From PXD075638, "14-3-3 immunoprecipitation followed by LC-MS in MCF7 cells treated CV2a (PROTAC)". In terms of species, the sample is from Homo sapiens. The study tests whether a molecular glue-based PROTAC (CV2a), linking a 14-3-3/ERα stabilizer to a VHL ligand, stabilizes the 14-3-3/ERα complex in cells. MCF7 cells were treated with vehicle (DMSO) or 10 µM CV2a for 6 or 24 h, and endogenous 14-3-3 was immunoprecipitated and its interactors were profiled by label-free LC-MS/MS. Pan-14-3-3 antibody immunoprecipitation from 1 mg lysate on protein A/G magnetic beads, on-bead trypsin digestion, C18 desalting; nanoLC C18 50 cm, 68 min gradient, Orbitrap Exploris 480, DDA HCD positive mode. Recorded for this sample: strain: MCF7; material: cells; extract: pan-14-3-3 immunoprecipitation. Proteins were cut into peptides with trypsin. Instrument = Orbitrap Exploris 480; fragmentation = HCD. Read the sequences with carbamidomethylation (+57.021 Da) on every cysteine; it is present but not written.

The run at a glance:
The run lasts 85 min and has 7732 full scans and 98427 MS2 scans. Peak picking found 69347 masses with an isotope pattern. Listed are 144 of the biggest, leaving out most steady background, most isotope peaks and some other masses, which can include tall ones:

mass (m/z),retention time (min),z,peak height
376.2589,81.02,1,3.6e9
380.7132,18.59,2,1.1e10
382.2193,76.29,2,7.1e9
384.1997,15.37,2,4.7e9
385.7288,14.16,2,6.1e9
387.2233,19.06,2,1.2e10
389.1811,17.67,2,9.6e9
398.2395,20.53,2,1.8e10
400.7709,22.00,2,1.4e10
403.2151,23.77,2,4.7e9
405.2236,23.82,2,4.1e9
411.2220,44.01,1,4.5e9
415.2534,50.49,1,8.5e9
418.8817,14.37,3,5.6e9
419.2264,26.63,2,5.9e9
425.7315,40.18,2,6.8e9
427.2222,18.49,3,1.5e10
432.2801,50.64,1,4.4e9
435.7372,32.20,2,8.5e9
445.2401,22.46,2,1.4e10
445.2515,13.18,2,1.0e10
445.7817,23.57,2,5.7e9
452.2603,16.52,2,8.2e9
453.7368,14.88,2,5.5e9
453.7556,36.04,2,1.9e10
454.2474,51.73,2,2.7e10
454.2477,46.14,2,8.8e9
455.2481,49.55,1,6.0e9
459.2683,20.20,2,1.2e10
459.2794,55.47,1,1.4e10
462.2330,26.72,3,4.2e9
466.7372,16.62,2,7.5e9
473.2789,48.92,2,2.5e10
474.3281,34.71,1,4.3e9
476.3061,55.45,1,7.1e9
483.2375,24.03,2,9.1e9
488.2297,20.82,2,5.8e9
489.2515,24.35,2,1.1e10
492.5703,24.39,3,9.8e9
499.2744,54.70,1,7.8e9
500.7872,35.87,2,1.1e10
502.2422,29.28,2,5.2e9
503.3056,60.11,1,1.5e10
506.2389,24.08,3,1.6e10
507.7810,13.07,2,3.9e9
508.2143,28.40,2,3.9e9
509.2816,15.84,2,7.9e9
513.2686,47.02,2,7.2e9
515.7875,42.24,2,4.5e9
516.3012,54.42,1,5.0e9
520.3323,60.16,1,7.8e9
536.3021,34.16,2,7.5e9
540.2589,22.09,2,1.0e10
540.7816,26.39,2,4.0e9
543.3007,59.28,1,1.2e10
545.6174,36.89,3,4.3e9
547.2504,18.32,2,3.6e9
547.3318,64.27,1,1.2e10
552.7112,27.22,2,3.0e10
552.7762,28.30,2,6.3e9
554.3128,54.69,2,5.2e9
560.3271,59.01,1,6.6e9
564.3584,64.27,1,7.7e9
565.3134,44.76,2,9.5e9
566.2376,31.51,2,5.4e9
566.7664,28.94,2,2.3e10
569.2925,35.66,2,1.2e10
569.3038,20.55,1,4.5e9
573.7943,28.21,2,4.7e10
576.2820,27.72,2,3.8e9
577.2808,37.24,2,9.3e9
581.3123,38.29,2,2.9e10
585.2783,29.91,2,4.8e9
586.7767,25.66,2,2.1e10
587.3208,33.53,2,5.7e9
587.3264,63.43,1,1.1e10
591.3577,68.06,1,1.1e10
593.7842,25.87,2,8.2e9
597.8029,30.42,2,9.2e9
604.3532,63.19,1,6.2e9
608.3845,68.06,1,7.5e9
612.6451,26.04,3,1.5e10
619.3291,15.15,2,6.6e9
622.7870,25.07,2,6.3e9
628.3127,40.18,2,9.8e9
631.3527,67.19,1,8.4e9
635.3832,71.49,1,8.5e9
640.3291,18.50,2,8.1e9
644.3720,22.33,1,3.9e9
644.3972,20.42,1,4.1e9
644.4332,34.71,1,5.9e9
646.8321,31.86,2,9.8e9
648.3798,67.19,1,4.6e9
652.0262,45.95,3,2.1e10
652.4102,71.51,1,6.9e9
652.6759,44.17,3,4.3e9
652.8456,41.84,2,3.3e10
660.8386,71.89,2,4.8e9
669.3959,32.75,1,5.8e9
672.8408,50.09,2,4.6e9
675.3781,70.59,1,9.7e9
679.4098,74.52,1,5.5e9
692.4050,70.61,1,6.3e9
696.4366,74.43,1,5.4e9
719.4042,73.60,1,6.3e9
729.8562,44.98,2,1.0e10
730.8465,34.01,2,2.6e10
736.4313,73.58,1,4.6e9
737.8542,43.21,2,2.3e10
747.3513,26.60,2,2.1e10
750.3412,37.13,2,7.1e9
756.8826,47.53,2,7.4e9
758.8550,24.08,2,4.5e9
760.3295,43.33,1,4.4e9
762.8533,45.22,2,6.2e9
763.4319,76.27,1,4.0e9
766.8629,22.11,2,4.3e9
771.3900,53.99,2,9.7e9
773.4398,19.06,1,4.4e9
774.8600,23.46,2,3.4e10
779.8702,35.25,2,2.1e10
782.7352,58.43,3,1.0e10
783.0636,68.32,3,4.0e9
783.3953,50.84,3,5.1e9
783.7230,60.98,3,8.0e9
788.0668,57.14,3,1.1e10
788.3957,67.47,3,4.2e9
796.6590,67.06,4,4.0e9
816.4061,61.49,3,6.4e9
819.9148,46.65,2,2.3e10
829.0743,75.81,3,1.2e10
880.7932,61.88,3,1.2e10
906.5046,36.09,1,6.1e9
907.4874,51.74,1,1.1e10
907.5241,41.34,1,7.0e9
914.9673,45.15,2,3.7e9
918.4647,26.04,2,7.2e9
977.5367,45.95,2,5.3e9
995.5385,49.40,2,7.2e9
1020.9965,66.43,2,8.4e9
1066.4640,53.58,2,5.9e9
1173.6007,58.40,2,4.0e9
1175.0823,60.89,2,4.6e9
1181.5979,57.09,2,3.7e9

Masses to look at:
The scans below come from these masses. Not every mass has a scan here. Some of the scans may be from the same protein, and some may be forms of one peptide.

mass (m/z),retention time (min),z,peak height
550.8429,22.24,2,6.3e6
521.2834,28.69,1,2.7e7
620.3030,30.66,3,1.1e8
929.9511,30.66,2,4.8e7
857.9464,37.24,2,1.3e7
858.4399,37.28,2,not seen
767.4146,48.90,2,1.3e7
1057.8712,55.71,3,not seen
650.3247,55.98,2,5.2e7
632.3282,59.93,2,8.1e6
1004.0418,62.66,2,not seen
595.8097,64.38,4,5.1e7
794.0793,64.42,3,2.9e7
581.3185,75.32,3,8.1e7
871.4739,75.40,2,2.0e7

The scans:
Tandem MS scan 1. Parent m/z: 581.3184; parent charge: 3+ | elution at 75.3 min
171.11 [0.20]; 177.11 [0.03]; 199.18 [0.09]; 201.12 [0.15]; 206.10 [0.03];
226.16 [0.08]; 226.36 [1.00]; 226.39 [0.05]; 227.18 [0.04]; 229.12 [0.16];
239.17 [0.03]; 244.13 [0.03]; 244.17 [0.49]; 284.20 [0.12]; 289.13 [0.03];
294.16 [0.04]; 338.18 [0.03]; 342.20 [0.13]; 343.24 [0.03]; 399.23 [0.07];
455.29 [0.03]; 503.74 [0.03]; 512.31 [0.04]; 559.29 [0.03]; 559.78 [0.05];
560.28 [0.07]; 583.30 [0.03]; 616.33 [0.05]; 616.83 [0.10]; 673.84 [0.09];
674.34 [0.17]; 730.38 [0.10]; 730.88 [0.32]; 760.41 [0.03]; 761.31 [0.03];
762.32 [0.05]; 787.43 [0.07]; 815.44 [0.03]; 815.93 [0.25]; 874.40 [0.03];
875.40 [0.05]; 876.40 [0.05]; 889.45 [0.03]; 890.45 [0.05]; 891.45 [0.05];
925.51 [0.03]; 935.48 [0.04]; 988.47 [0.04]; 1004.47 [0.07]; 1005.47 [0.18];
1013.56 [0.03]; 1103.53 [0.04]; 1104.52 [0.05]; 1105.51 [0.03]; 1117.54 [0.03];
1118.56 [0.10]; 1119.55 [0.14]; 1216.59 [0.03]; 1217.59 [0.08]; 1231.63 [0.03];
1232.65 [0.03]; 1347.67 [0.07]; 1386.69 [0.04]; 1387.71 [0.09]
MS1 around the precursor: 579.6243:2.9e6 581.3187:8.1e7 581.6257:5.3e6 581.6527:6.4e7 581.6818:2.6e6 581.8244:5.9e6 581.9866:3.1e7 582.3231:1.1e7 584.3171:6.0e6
First choice: LGILDLLDEECKVPK [0.99]
Matched peaks: 171.11 b(2), 226.16 y(2)-H2O, 244.17 y(2), 284.20 b(3), 343.24 y(3), 512.31 b(5), 559.29 y(9)++, 760.41 y(6), 889.45 y(7), 1004.47 y(8), 1117.54 y(9)

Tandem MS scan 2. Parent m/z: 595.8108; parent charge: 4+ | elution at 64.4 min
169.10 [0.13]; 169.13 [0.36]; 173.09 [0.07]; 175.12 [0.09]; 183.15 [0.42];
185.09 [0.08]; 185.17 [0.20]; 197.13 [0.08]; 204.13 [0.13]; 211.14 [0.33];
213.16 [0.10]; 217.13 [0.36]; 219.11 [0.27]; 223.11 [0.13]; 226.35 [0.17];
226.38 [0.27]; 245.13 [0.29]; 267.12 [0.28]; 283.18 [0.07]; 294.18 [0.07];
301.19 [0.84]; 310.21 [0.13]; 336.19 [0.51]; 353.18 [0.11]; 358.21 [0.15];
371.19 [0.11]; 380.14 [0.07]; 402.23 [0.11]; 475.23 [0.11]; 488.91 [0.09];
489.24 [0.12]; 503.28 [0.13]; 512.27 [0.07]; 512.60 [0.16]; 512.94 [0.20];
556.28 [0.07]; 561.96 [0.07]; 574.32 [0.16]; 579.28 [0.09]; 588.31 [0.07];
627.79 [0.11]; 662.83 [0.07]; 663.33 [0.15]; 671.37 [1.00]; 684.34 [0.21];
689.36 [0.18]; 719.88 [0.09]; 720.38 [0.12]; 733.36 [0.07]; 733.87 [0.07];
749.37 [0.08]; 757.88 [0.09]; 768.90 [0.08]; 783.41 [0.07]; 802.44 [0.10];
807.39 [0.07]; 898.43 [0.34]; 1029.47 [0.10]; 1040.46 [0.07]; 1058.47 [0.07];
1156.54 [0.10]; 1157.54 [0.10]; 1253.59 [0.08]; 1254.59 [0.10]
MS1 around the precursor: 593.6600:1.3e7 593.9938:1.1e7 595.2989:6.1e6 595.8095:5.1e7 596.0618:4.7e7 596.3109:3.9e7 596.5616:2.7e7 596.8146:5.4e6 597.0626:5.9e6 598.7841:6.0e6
First choice: FPLVADLFHDDKDPVPATTPGK [0.90]
Matched peaks: 204.13 y(2), 217.13 a(2), 245.13 b(2), 283.18 y(3)-H2O, 294.18 int PVP, 301.19 y(3), 310.21 int PLV, 336.19 y(7)++, 358.21 b(3), 371.19 int PATT, 402.23 y(4), 503.28 y(5), 574.32 y(6), 671.37 y(7)

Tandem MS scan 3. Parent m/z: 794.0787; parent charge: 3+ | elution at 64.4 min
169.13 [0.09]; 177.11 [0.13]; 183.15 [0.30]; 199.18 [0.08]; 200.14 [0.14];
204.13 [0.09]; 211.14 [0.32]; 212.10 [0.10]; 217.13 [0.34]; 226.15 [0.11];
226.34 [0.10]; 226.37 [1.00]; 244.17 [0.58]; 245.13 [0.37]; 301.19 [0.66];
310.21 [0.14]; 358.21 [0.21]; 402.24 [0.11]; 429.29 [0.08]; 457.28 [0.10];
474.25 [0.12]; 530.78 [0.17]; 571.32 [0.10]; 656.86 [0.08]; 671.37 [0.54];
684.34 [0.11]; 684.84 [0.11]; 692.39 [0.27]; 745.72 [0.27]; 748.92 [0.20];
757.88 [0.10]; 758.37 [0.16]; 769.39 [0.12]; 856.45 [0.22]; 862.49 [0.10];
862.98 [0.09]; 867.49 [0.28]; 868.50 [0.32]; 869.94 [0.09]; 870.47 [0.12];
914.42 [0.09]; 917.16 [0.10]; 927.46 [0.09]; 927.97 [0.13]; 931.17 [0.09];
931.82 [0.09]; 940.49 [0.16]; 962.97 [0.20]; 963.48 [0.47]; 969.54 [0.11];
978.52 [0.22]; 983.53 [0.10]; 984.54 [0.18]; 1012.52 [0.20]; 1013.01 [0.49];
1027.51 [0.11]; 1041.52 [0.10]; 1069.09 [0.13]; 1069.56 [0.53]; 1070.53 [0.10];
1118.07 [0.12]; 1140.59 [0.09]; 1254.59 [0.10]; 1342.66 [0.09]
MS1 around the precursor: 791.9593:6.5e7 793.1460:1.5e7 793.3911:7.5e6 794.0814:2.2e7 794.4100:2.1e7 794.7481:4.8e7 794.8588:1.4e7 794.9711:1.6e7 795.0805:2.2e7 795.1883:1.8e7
The same neutral mass as scan 2, at another charge and at about the same time. The peaks in common include scan 2's b(2), b(3), y(2), y(3), y(4) and y(7).
First choice: FPLVADLFHDDKDPVPATTPGK [0.90]
Matched peaks: 204.13 y(2), 217.13 a(2), 245.13 b(2), 301.19 y(3), 310.21 int PLV, 358.21 b(3), 402.24 y(4), 429.29 a(4), 457.28 b(4), 671.37 y(7), 867.49 y(9)

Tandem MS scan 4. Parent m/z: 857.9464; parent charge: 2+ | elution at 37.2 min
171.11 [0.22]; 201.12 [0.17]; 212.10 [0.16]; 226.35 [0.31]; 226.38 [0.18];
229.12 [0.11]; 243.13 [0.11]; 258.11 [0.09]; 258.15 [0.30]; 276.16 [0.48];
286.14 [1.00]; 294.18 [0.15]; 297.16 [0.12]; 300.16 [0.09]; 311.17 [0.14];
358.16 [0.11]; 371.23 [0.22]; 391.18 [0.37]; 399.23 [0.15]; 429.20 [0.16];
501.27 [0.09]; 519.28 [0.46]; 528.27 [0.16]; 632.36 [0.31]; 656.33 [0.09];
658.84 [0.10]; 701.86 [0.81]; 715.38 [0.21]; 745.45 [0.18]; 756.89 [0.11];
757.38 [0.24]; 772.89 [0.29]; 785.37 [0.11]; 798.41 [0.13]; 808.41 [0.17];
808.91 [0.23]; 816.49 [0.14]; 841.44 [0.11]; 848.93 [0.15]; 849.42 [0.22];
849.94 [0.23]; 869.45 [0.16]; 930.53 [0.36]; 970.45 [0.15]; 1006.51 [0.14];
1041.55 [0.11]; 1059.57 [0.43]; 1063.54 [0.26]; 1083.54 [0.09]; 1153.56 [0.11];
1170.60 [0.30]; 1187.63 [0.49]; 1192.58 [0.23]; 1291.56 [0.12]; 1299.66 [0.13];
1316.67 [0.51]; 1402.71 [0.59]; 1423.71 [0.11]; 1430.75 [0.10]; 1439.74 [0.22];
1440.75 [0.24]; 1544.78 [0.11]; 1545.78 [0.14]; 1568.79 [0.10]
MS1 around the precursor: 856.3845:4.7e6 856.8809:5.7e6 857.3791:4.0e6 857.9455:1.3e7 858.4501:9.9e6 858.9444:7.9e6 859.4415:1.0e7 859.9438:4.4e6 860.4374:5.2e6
First choice: VADLEQENALLKDEK [0.99]
Matched peaks: 171.11 b(2), 201.12 int DL-CO, 229.12 int DL, 243.13 int LE, 258.11 int EQ, 258.15 a(3), 276.16 y(2), 286.14 b(3), 300.16 int ADL, 358.16 int DLE, 371.23 a(4), 391.18 y(3), 399.23 b(4), 429.20 int ADLE, 501.27 y(4)-H2O, 519.28 y(4), 528.27 b(5), 632.36 y(5), 656.33 b(6), 658.84 y(11)++, 715.38 y(12)++, 745.45 y(6), 757.38 a(7), 772.89 y(13)++, 785.37 b(7), 808.41 y(14)++, 808.91 y(14)++ isotope, 816.49 y(7), 930.53 y(8), 970.45 b(9), 1041.55 y(9)-H2O, 1059.57 y(9), 1083.54 b(10), 1170.60 y(10)-NH3, 1187.63 y(10), 1299.66 y(11)-NH3, 1316.67 y(11), 1439.74 b(13), 1440.75 b(13) isotope, 1544.78 y(13), 1545.78 y(13) isotope, 1568.79 b(14)

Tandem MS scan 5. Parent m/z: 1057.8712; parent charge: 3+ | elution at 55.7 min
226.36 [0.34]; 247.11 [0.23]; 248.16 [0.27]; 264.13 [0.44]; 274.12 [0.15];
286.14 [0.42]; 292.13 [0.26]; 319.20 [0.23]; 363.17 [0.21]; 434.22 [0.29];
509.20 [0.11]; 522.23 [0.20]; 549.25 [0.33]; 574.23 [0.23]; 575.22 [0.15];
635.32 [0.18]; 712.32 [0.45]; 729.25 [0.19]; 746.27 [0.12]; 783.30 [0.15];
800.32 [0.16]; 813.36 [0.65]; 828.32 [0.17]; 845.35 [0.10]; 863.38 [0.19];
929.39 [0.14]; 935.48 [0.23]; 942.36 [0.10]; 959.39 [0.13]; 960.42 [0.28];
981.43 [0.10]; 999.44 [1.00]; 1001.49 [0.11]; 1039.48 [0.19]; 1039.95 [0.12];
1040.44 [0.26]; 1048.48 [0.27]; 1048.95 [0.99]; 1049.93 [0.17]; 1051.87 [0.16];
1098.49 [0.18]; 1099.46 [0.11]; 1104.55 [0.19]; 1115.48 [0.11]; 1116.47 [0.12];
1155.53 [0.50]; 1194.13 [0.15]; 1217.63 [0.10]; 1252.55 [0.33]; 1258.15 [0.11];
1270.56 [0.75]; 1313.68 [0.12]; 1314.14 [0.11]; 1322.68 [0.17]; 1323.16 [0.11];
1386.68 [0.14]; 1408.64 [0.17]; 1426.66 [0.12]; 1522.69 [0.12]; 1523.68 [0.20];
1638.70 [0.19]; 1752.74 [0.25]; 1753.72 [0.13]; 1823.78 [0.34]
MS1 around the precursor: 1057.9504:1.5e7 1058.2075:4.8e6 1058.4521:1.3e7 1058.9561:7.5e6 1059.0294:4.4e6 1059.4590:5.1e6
First choice: VADLEQENALLKDEKEQLNNQILCQSK as its M+1 isotope [0.80] or something else [0.20]
Matched peaks: 286.14 b(3), 522.23 y(4), 635.32 y(5), 1051.87 parent-NH3+++, 1104.55 y(9), 1217.63 y(10), 1258.15 y(21)++

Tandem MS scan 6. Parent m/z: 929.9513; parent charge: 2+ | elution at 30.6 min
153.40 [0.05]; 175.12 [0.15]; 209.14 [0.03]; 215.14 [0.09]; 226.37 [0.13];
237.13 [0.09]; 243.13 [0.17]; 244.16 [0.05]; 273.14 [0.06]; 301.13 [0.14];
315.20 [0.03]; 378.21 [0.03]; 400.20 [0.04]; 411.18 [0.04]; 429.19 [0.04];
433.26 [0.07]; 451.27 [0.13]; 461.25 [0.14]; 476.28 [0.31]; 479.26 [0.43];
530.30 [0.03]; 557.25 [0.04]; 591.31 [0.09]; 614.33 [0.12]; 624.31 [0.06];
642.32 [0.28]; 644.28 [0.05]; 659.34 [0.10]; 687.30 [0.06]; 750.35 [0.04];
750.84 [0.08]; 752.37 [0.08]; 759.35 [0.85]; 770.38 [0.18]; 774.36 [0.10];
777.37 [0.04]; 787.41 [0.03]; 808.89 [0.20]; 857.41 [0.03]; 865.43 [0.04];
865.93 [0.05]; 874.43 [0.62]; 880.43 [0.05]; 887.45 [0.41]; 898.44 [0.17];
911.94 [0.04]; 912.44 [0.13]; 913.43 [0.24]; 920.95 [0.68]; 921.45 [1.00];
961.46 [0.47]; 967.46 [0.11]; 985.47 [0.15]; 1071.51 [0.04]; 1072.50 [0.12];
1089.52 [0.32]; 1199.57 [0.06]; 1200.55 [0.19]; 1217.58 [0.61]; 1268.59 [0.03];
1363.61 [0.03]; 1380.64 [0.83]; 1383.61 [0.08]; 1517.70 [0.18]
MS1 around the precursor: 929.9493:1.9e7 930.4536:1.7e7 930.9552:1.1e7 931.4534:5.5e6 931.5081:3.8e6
First choice: ELVHYQQSPGEDTSLR [0.99]
Matched peaks: 175.12 y(1), 209.14 int VH-CO, 215.14 a(2), 237.13 int VH, 243.13 b(2), 273.14 int HY-CO, 301.13 int HY, 400.20 int VHY, 429.19 int HYQ, 451.27 a(4), 461.25 b(4)-H2O, 476.28 y(4), 479.26 b(4), 557.25 int HYQQ, 591.31 y(5), 614.33 a(5), 624.31 b(5)-H2O, 642.32 b(5), 750.35 y(13)-H2O++, 750.84 y(13)-NH3++, 752.37 b(6)-H2O, 759.35 y(13)++, 770.38 b(6), 777.37 y(7), 808.89 y(14)++, 857.41 y(8)-NH3, 865.43 y(15)++, 865.93 y(15)++ isotope, 874.43 y(8), 880.43 b(7)-H2O, 898.44 b(7), 920.95 parent-H2O++, 921.45 parent-NH3++, 961.46 y(9), 967.46 b(8)-H2O, 985.47 b(8), 1071.51 y(10)-H2O, 1072.50 y(10)-NH3, 1089.52 y(10), 1199.57 y(11)-H2O, 1200.55 y(11)-NH3, 1217.58 y(11), 1268.59 b(11), 1363.61 y(12)-NH3, 1380.64 y(12), 1383.61 b(12), 1517.70 y(13)

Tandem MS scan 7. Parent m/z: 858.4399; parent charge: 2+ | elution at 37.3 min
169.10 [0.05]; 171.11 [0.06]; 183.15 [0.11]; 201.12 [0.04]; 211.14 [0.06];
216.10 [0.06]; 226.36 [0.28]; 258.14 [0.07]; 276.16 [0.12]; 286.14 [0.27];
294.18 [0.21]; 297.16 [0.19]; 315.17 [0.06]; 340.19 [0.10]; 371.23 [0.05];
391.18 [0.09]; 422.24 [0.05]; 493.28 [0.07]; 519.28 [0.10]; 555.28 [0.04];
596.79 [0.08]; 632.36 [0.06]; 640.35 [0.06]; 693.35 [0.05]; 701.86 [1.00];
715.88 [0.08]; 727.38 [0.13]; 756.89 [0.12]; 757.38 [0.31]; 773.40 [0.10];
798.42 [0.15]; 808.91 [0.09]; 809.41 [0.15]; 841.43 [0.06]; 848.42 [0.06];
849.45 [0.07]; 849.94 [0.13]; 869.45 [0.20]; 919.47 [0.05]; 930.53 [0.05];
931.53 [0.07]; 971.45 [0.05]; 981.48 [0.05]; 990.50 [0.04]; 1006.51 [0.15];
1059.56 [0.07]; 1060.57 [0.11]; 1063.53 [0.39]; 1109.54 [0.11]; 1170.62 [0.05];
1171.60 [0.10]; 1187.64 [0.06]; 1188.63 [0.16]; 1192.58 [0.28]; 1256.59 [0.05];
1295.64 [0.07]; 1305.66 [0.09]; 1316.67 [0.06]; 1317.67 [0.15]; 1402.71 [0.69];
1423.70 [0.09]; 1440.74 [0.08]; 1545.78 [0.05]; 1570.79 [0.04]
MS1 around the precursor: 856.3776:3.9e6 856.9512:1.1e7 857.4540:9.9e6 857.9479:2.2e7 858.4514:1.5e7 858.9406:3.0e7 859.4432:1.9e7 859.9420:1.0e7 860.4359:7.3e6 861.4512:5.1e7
Against scan 4, the neutral mass is about 0.99 Da heavier. Recurring here: that scan's b(2), b(3), y(2), y(3), y(4) and y(5). Moved by the same mass: that scan's b(9) to 971.45, b(13) to 1440.74, y(8) to 931.53, y(9) to 1060.57, y(10) to 1188.63.
First choice: VADLEQEN(deam)ALLKDEK [0.80] or VADLEQ(deam)ENALLKDEK [0.10]
Matched peaks, assuming the first: 171.11 b(2), 258.14 a(3), 276.16 y(2), 286.14 b(3), 391.18 y(3), 519.28 y(4), 632.36 y(5), 715.88 y(12)++, 773.40 y(13)++, 808.91 y(14)++, 809.41 y(14)++ isotope, 849.45 parent-H2O++, 849.94 parent-NH3++, 931.53 y(8), 971.45 b(9), 1060.57 y(9), 1170.62 y(10)-H2O, 1171.60 y(10)-NH3, 1188.63 y(10), 1317.67 y(11), 1423.70 b(13)-NH3, 1440.74 b(13), 1545.78 y(13)

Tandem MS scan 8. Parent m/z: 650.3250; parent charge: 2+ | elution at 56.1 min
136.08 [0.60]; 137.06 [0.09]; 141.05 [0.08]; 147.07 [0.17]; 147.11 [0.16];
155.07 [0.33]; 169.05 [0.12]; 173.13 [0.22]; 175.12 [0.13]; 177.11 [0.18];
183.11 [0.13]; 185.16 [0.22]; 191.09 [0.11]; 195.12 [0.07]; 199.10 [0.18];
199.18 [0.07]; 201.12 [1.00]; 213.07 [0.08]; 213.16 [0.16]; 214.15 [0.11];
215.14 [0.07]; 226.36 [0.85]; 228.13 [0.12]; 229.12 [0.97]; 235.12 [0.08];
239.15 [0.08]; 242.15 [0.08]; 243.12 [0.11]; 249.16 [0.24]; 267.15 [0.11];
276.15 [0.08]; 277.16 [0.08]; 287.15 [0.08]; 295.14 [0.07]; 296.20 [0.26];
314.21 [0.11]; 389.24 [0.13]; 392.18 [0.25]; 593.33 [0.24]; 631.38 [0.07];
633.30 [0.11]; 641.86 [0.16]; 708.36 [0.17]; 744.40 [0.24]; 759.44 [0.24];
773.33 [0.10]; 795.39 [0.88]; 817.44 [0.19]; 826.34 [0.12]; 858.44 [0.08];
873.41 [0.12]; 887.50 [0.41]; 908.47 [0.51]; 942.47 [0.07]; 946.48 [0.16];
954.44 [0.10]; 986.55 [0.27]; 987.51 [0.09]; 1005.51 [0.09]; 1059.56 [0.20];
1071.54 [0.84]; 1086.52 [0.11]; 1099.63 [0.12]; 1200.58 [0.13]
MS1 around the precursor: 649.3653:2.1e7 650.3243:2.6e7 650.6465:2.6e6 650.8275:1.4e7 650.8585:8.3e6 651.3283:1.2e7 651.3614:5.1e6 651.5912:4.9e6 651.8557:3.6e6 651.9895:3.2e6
First choice: VEYLSDGFLEK [0.99]
Matched peaks: 136.08 imm Y, 147.11 y(1), 201.12 a(2), 229.12 b(2), 249.16 int YL-CO, 276.15 y(2), 277.16 int YL, 389.24 y(3), 392.18 b(3), 593.33 y(5), 708.36 y(6), 795.39 y(7), 908.47 y(8), 1071.54 y(9), 1200.58 y(10)
Apparently also in the isolation window: QLLEGELETLR (2+), giving 175.12 y(1), 242.15 b(2), 631.38 y(5), 817.44 y(7), 946.48 y(8), 1059.56 y(9)

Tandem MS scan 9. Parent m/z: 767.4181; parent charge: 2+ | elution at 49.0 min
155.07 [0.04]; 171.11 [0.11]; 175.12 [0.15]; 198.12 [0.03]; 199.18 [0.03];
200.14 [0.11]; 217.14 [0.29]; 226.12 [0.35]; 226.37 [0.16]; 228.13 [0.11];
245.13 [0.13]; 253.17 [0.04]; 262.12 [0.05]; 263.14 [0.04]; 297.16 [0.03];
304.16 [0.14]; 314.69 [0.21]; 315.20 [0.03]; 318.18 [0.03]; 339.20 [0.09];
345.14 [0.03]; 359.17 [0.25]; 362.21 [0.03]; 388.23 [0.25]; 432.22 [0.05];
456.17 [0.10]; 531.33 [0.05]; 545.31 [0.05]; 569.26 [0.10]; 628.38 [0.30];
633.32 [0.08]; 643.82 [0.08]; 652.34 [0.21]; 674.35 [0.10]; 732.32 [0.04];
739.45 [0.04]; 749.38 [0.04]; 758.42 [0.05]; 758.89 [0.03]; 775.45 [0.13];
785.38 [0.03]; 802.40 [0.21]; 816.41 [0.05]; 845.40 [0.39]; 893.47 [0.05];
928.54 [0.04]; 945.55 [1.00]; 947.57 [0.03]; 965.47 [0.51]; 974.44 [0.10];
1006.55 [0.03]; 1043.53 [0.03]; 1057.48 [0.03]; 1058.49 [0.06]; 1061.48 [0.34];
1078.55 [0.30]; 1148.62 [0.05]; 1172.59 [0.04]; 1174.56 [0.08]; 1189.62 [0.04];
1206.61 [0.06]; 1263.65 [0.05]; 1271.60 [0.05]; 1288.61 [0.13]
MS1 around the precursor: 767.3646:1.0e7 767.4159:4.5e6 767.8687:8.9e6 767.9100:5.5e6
First choice: LRDAAIVIQCAFR as its M+1 isotope [0.75] or something else [0.25]
Matched peaks: 175.12 y(1), 253.17 b(2)-NH3, 739.45 b(7), 758.42 parent-NH3++, 893.47 y(7), 1006.55 y(8), 1148.62 y(10), 1263.65 y(11)

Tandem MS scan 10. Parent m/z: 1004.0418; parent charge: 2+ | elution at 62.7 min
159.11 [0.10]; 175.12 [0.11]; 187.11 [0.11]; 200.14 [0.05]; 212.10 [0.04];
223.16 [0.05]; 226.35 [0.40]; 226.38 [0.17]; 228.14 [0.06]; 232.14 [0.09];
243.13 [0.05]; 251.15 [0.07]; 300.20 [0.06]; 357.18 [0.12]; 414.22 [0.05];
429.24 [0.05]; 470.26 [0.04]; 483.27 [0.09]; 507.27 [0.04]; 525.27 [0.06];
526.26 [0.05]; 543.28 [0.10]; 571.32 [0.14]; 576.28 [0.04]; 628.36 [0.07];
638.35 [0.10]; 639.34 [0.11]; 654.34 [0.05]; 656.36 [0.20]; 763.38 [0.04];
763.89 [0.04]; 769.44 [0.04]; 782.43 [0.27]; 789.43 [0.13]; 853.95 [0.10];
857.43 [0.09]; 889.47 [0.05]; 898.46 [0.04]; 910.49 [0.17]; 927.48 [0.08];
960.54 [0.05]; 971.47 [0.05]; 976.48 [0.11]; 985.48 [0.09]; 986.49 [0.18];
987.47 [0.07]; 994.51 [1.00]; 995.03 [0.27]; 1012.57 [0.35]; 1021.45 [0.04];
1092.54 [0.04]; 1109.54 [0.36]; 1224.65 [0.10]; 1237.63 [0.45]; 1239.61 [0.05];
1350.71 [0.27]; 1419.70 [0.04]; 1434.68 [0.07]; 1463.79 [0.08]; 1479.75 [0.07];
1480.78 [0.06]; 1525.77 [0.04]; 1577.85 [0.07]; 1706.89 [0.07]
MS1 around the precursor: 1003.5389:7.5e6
First choice: SVLENLIKDPDKFQFGR as its M+1 isotope [0.99]
Matched peaks: 159.11 a(2), 175.12 y(1), 187.11 b(2), 200.14 int NL-CO, 228.14 int NL, 232.14 y(2), 243.13 int LE, 357.18 int LEN, 429.24 b(4), 470.26 int LENL, 507.27 y(4), 525.27 b(5)-H2O, 526.26 b(5)-NH3, 543.28 b(5), 628.36 a(6), 638.35 b(6)-H2O, 654.34 y(5), 656.36 b(6), 763.38 int PDKFQF, 769.44 b(7), 782.43 y(6), 789.43 y(13)++, 853.95 y(14)++, 910.49 y(15)++, 994.51 y(8), 995.03 parent-NH3++, 1012.57 b(9), 1109.54 y(9), 1224.65 b(11), 1237.63 y(10), 1350.71 y(11), 1463.79 y(12), 1577.85 y(13), 1706.89 y(14)

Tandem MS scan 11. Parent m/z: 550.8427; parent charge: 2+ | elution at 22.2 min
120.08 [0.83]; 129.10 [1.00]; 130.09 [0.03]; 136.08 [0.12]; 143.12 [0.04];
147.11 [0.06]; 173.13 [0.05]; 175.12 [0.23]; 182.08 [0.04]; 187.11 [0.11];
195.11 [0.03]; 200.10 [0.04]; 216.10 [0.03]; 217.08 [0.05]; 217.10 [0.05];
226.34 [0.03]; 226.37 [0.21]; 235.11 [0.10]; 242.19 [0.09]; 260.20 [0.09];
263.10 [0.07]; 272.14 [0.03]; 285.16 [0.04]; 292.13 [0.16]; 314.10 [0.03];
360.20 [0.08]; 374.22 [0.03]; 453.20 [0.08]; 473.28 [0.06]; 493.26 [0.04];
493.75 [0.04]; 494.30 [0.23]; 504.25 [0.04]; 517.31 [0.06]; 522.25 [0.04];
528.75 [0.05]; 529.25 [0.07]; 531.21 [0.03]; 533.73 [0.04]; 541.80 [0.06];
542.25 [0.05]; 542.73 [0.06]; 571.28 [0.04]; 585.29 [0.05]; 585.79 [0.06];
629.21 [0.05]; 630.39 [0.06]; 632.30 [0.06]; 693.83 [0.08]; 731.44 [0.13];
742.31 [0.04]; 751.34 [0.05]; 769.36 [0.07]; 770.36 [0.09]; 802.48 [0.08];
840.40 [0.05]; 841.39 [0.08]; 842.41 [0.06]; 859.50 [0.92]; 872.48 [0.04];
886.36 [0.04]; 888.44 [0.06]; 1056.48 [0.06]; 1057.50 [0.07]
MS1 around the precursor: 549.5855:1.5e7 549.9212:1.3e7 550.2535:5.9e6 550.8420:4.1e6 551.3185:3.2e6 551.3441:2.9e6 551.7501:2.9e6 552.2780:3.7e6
First choice: LKGATLTLQR [0.99]
Matched peaks: 175.12 y(1), 242.19 b(2), 494.30 y(9)++, 517.31 y(4), 630.39 y(5), 731.44 y(6), 802.48 y(7), 859.50 y(8)
Apparently also in the isolation window: FDSELSQAHEEAQR (3+), giving 263.10 b(2), 374.22 y(3), 632.30 y(5), 769.36 y(6), 840.40 y(7)

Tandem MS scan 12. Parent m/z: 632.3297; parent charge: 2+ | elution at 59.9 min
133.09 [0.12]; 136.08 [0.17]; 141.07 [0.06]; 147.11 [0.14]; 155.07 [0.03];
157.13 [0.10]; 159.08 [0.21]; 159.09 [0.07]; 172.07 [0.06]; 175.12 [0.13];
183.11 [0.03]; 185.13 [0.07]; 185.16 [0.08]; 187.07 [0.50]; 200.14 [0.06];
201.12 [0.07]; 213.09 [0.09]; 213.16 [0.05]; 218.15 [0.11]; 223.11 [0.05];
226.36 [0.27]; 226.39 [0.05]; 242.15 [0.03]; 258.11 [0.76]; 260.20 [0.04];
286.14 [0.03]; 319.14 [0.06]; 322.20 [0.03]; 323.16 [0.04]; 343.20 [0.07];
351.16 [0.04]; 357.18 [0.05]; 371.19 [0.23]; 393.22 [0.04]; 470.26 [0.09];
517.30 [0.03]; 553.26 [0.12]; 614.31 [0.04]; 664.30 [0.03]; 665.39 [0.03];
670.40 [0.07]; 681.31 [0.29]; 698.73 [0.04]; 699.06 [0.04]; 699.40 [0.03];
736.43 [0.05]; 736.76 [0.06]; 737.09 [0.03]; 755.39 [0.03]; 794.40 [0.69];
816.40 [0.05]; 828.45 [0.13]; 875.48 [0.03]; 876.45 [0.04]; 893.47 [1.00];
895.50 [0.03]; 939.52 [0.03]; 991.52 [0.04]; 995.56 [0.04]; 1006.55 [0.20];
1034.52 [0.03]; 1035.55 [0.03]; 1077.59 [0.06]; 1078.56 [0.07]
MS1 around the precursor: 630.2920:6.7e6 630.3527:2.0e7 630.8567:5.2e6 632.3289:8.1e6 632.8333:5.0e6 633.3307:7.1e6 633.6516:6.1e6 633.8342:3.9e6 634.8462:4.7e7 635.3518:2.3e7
First choice: DAAIVIQCAFR [0.99]
Matched peaks: 157.13 int AI-CO, 159.08 a(2), 175.12 y(1), 185.13 int AI, 185.16 int IV-CO, 187.07 b(2), 213.16 int IV, 242.15 int IQ, 258.11 b(3), 343.20 a(4), 371.19 b(4), 393.22 y(3), 470.26 b(5), 553.26 y(4), 681.31 y(5), 794.40 y(6), 893.47 y(7), 1006.55 y(8), 1077.59 y(9)

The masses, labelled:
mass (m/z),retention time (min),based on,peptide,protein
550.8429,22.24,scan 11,LKGATLTLQR,MYO5B
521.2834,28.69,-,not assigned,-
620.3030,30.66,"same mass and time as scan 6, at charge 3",ELVHYQQSPGEDTSLR,MYO5B
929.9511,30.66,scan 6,ELVHYQQSPGEDTSLR,MYO5B
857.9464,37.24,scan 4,VADLEQENALLKDEK,MYO5B
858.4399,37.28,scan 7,VADLEQEN(deam)ALLKDEK (site uncertain),MYO5B
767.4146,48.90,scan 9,LRDAAIVIQCAFR as its M+1 isotope (uncertain),"MYO5B, if the peptide is right"
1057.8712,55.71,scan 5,VADLEQENALLKDEKEQLNNQILCQSK as its M+1 isotope (uncertain),"MYO5B, if the peptide is right"
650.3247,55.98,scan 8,VEYLSDGFLEK,MYO5B
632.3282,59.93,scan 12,DAAIVIQCAFR,MYO5B
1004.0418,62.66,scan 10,SVLENLIKDPDKFQFGR as its M+1 isotope,MYO5B
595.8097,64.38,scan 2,FPLVADLFHDDKDPVPATTPGK,MYO5B
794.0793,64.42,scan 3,FPLVADLFHDDKDPVPATTPGK,MYO5B
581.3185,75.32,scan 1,LGILDLLDEECKVPK,MYO5B
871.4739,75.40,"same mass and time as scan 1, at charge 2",LGILDLLDEECKVPK,MYO5B

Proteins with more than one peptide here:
- Scans 1, 2, 3, 4, 6, 7, 8, 10, 11 and 12: 8 peptides of Unconventional myosin-Vb (MYO5B, Q9ULV0). These scans cover residues 504-518, 557-567, 585-606, 727-743, 787-796, 885-895, 965-980 and 1017-1031 of its 1848 residues. Scans 5 and 9 may belong here too.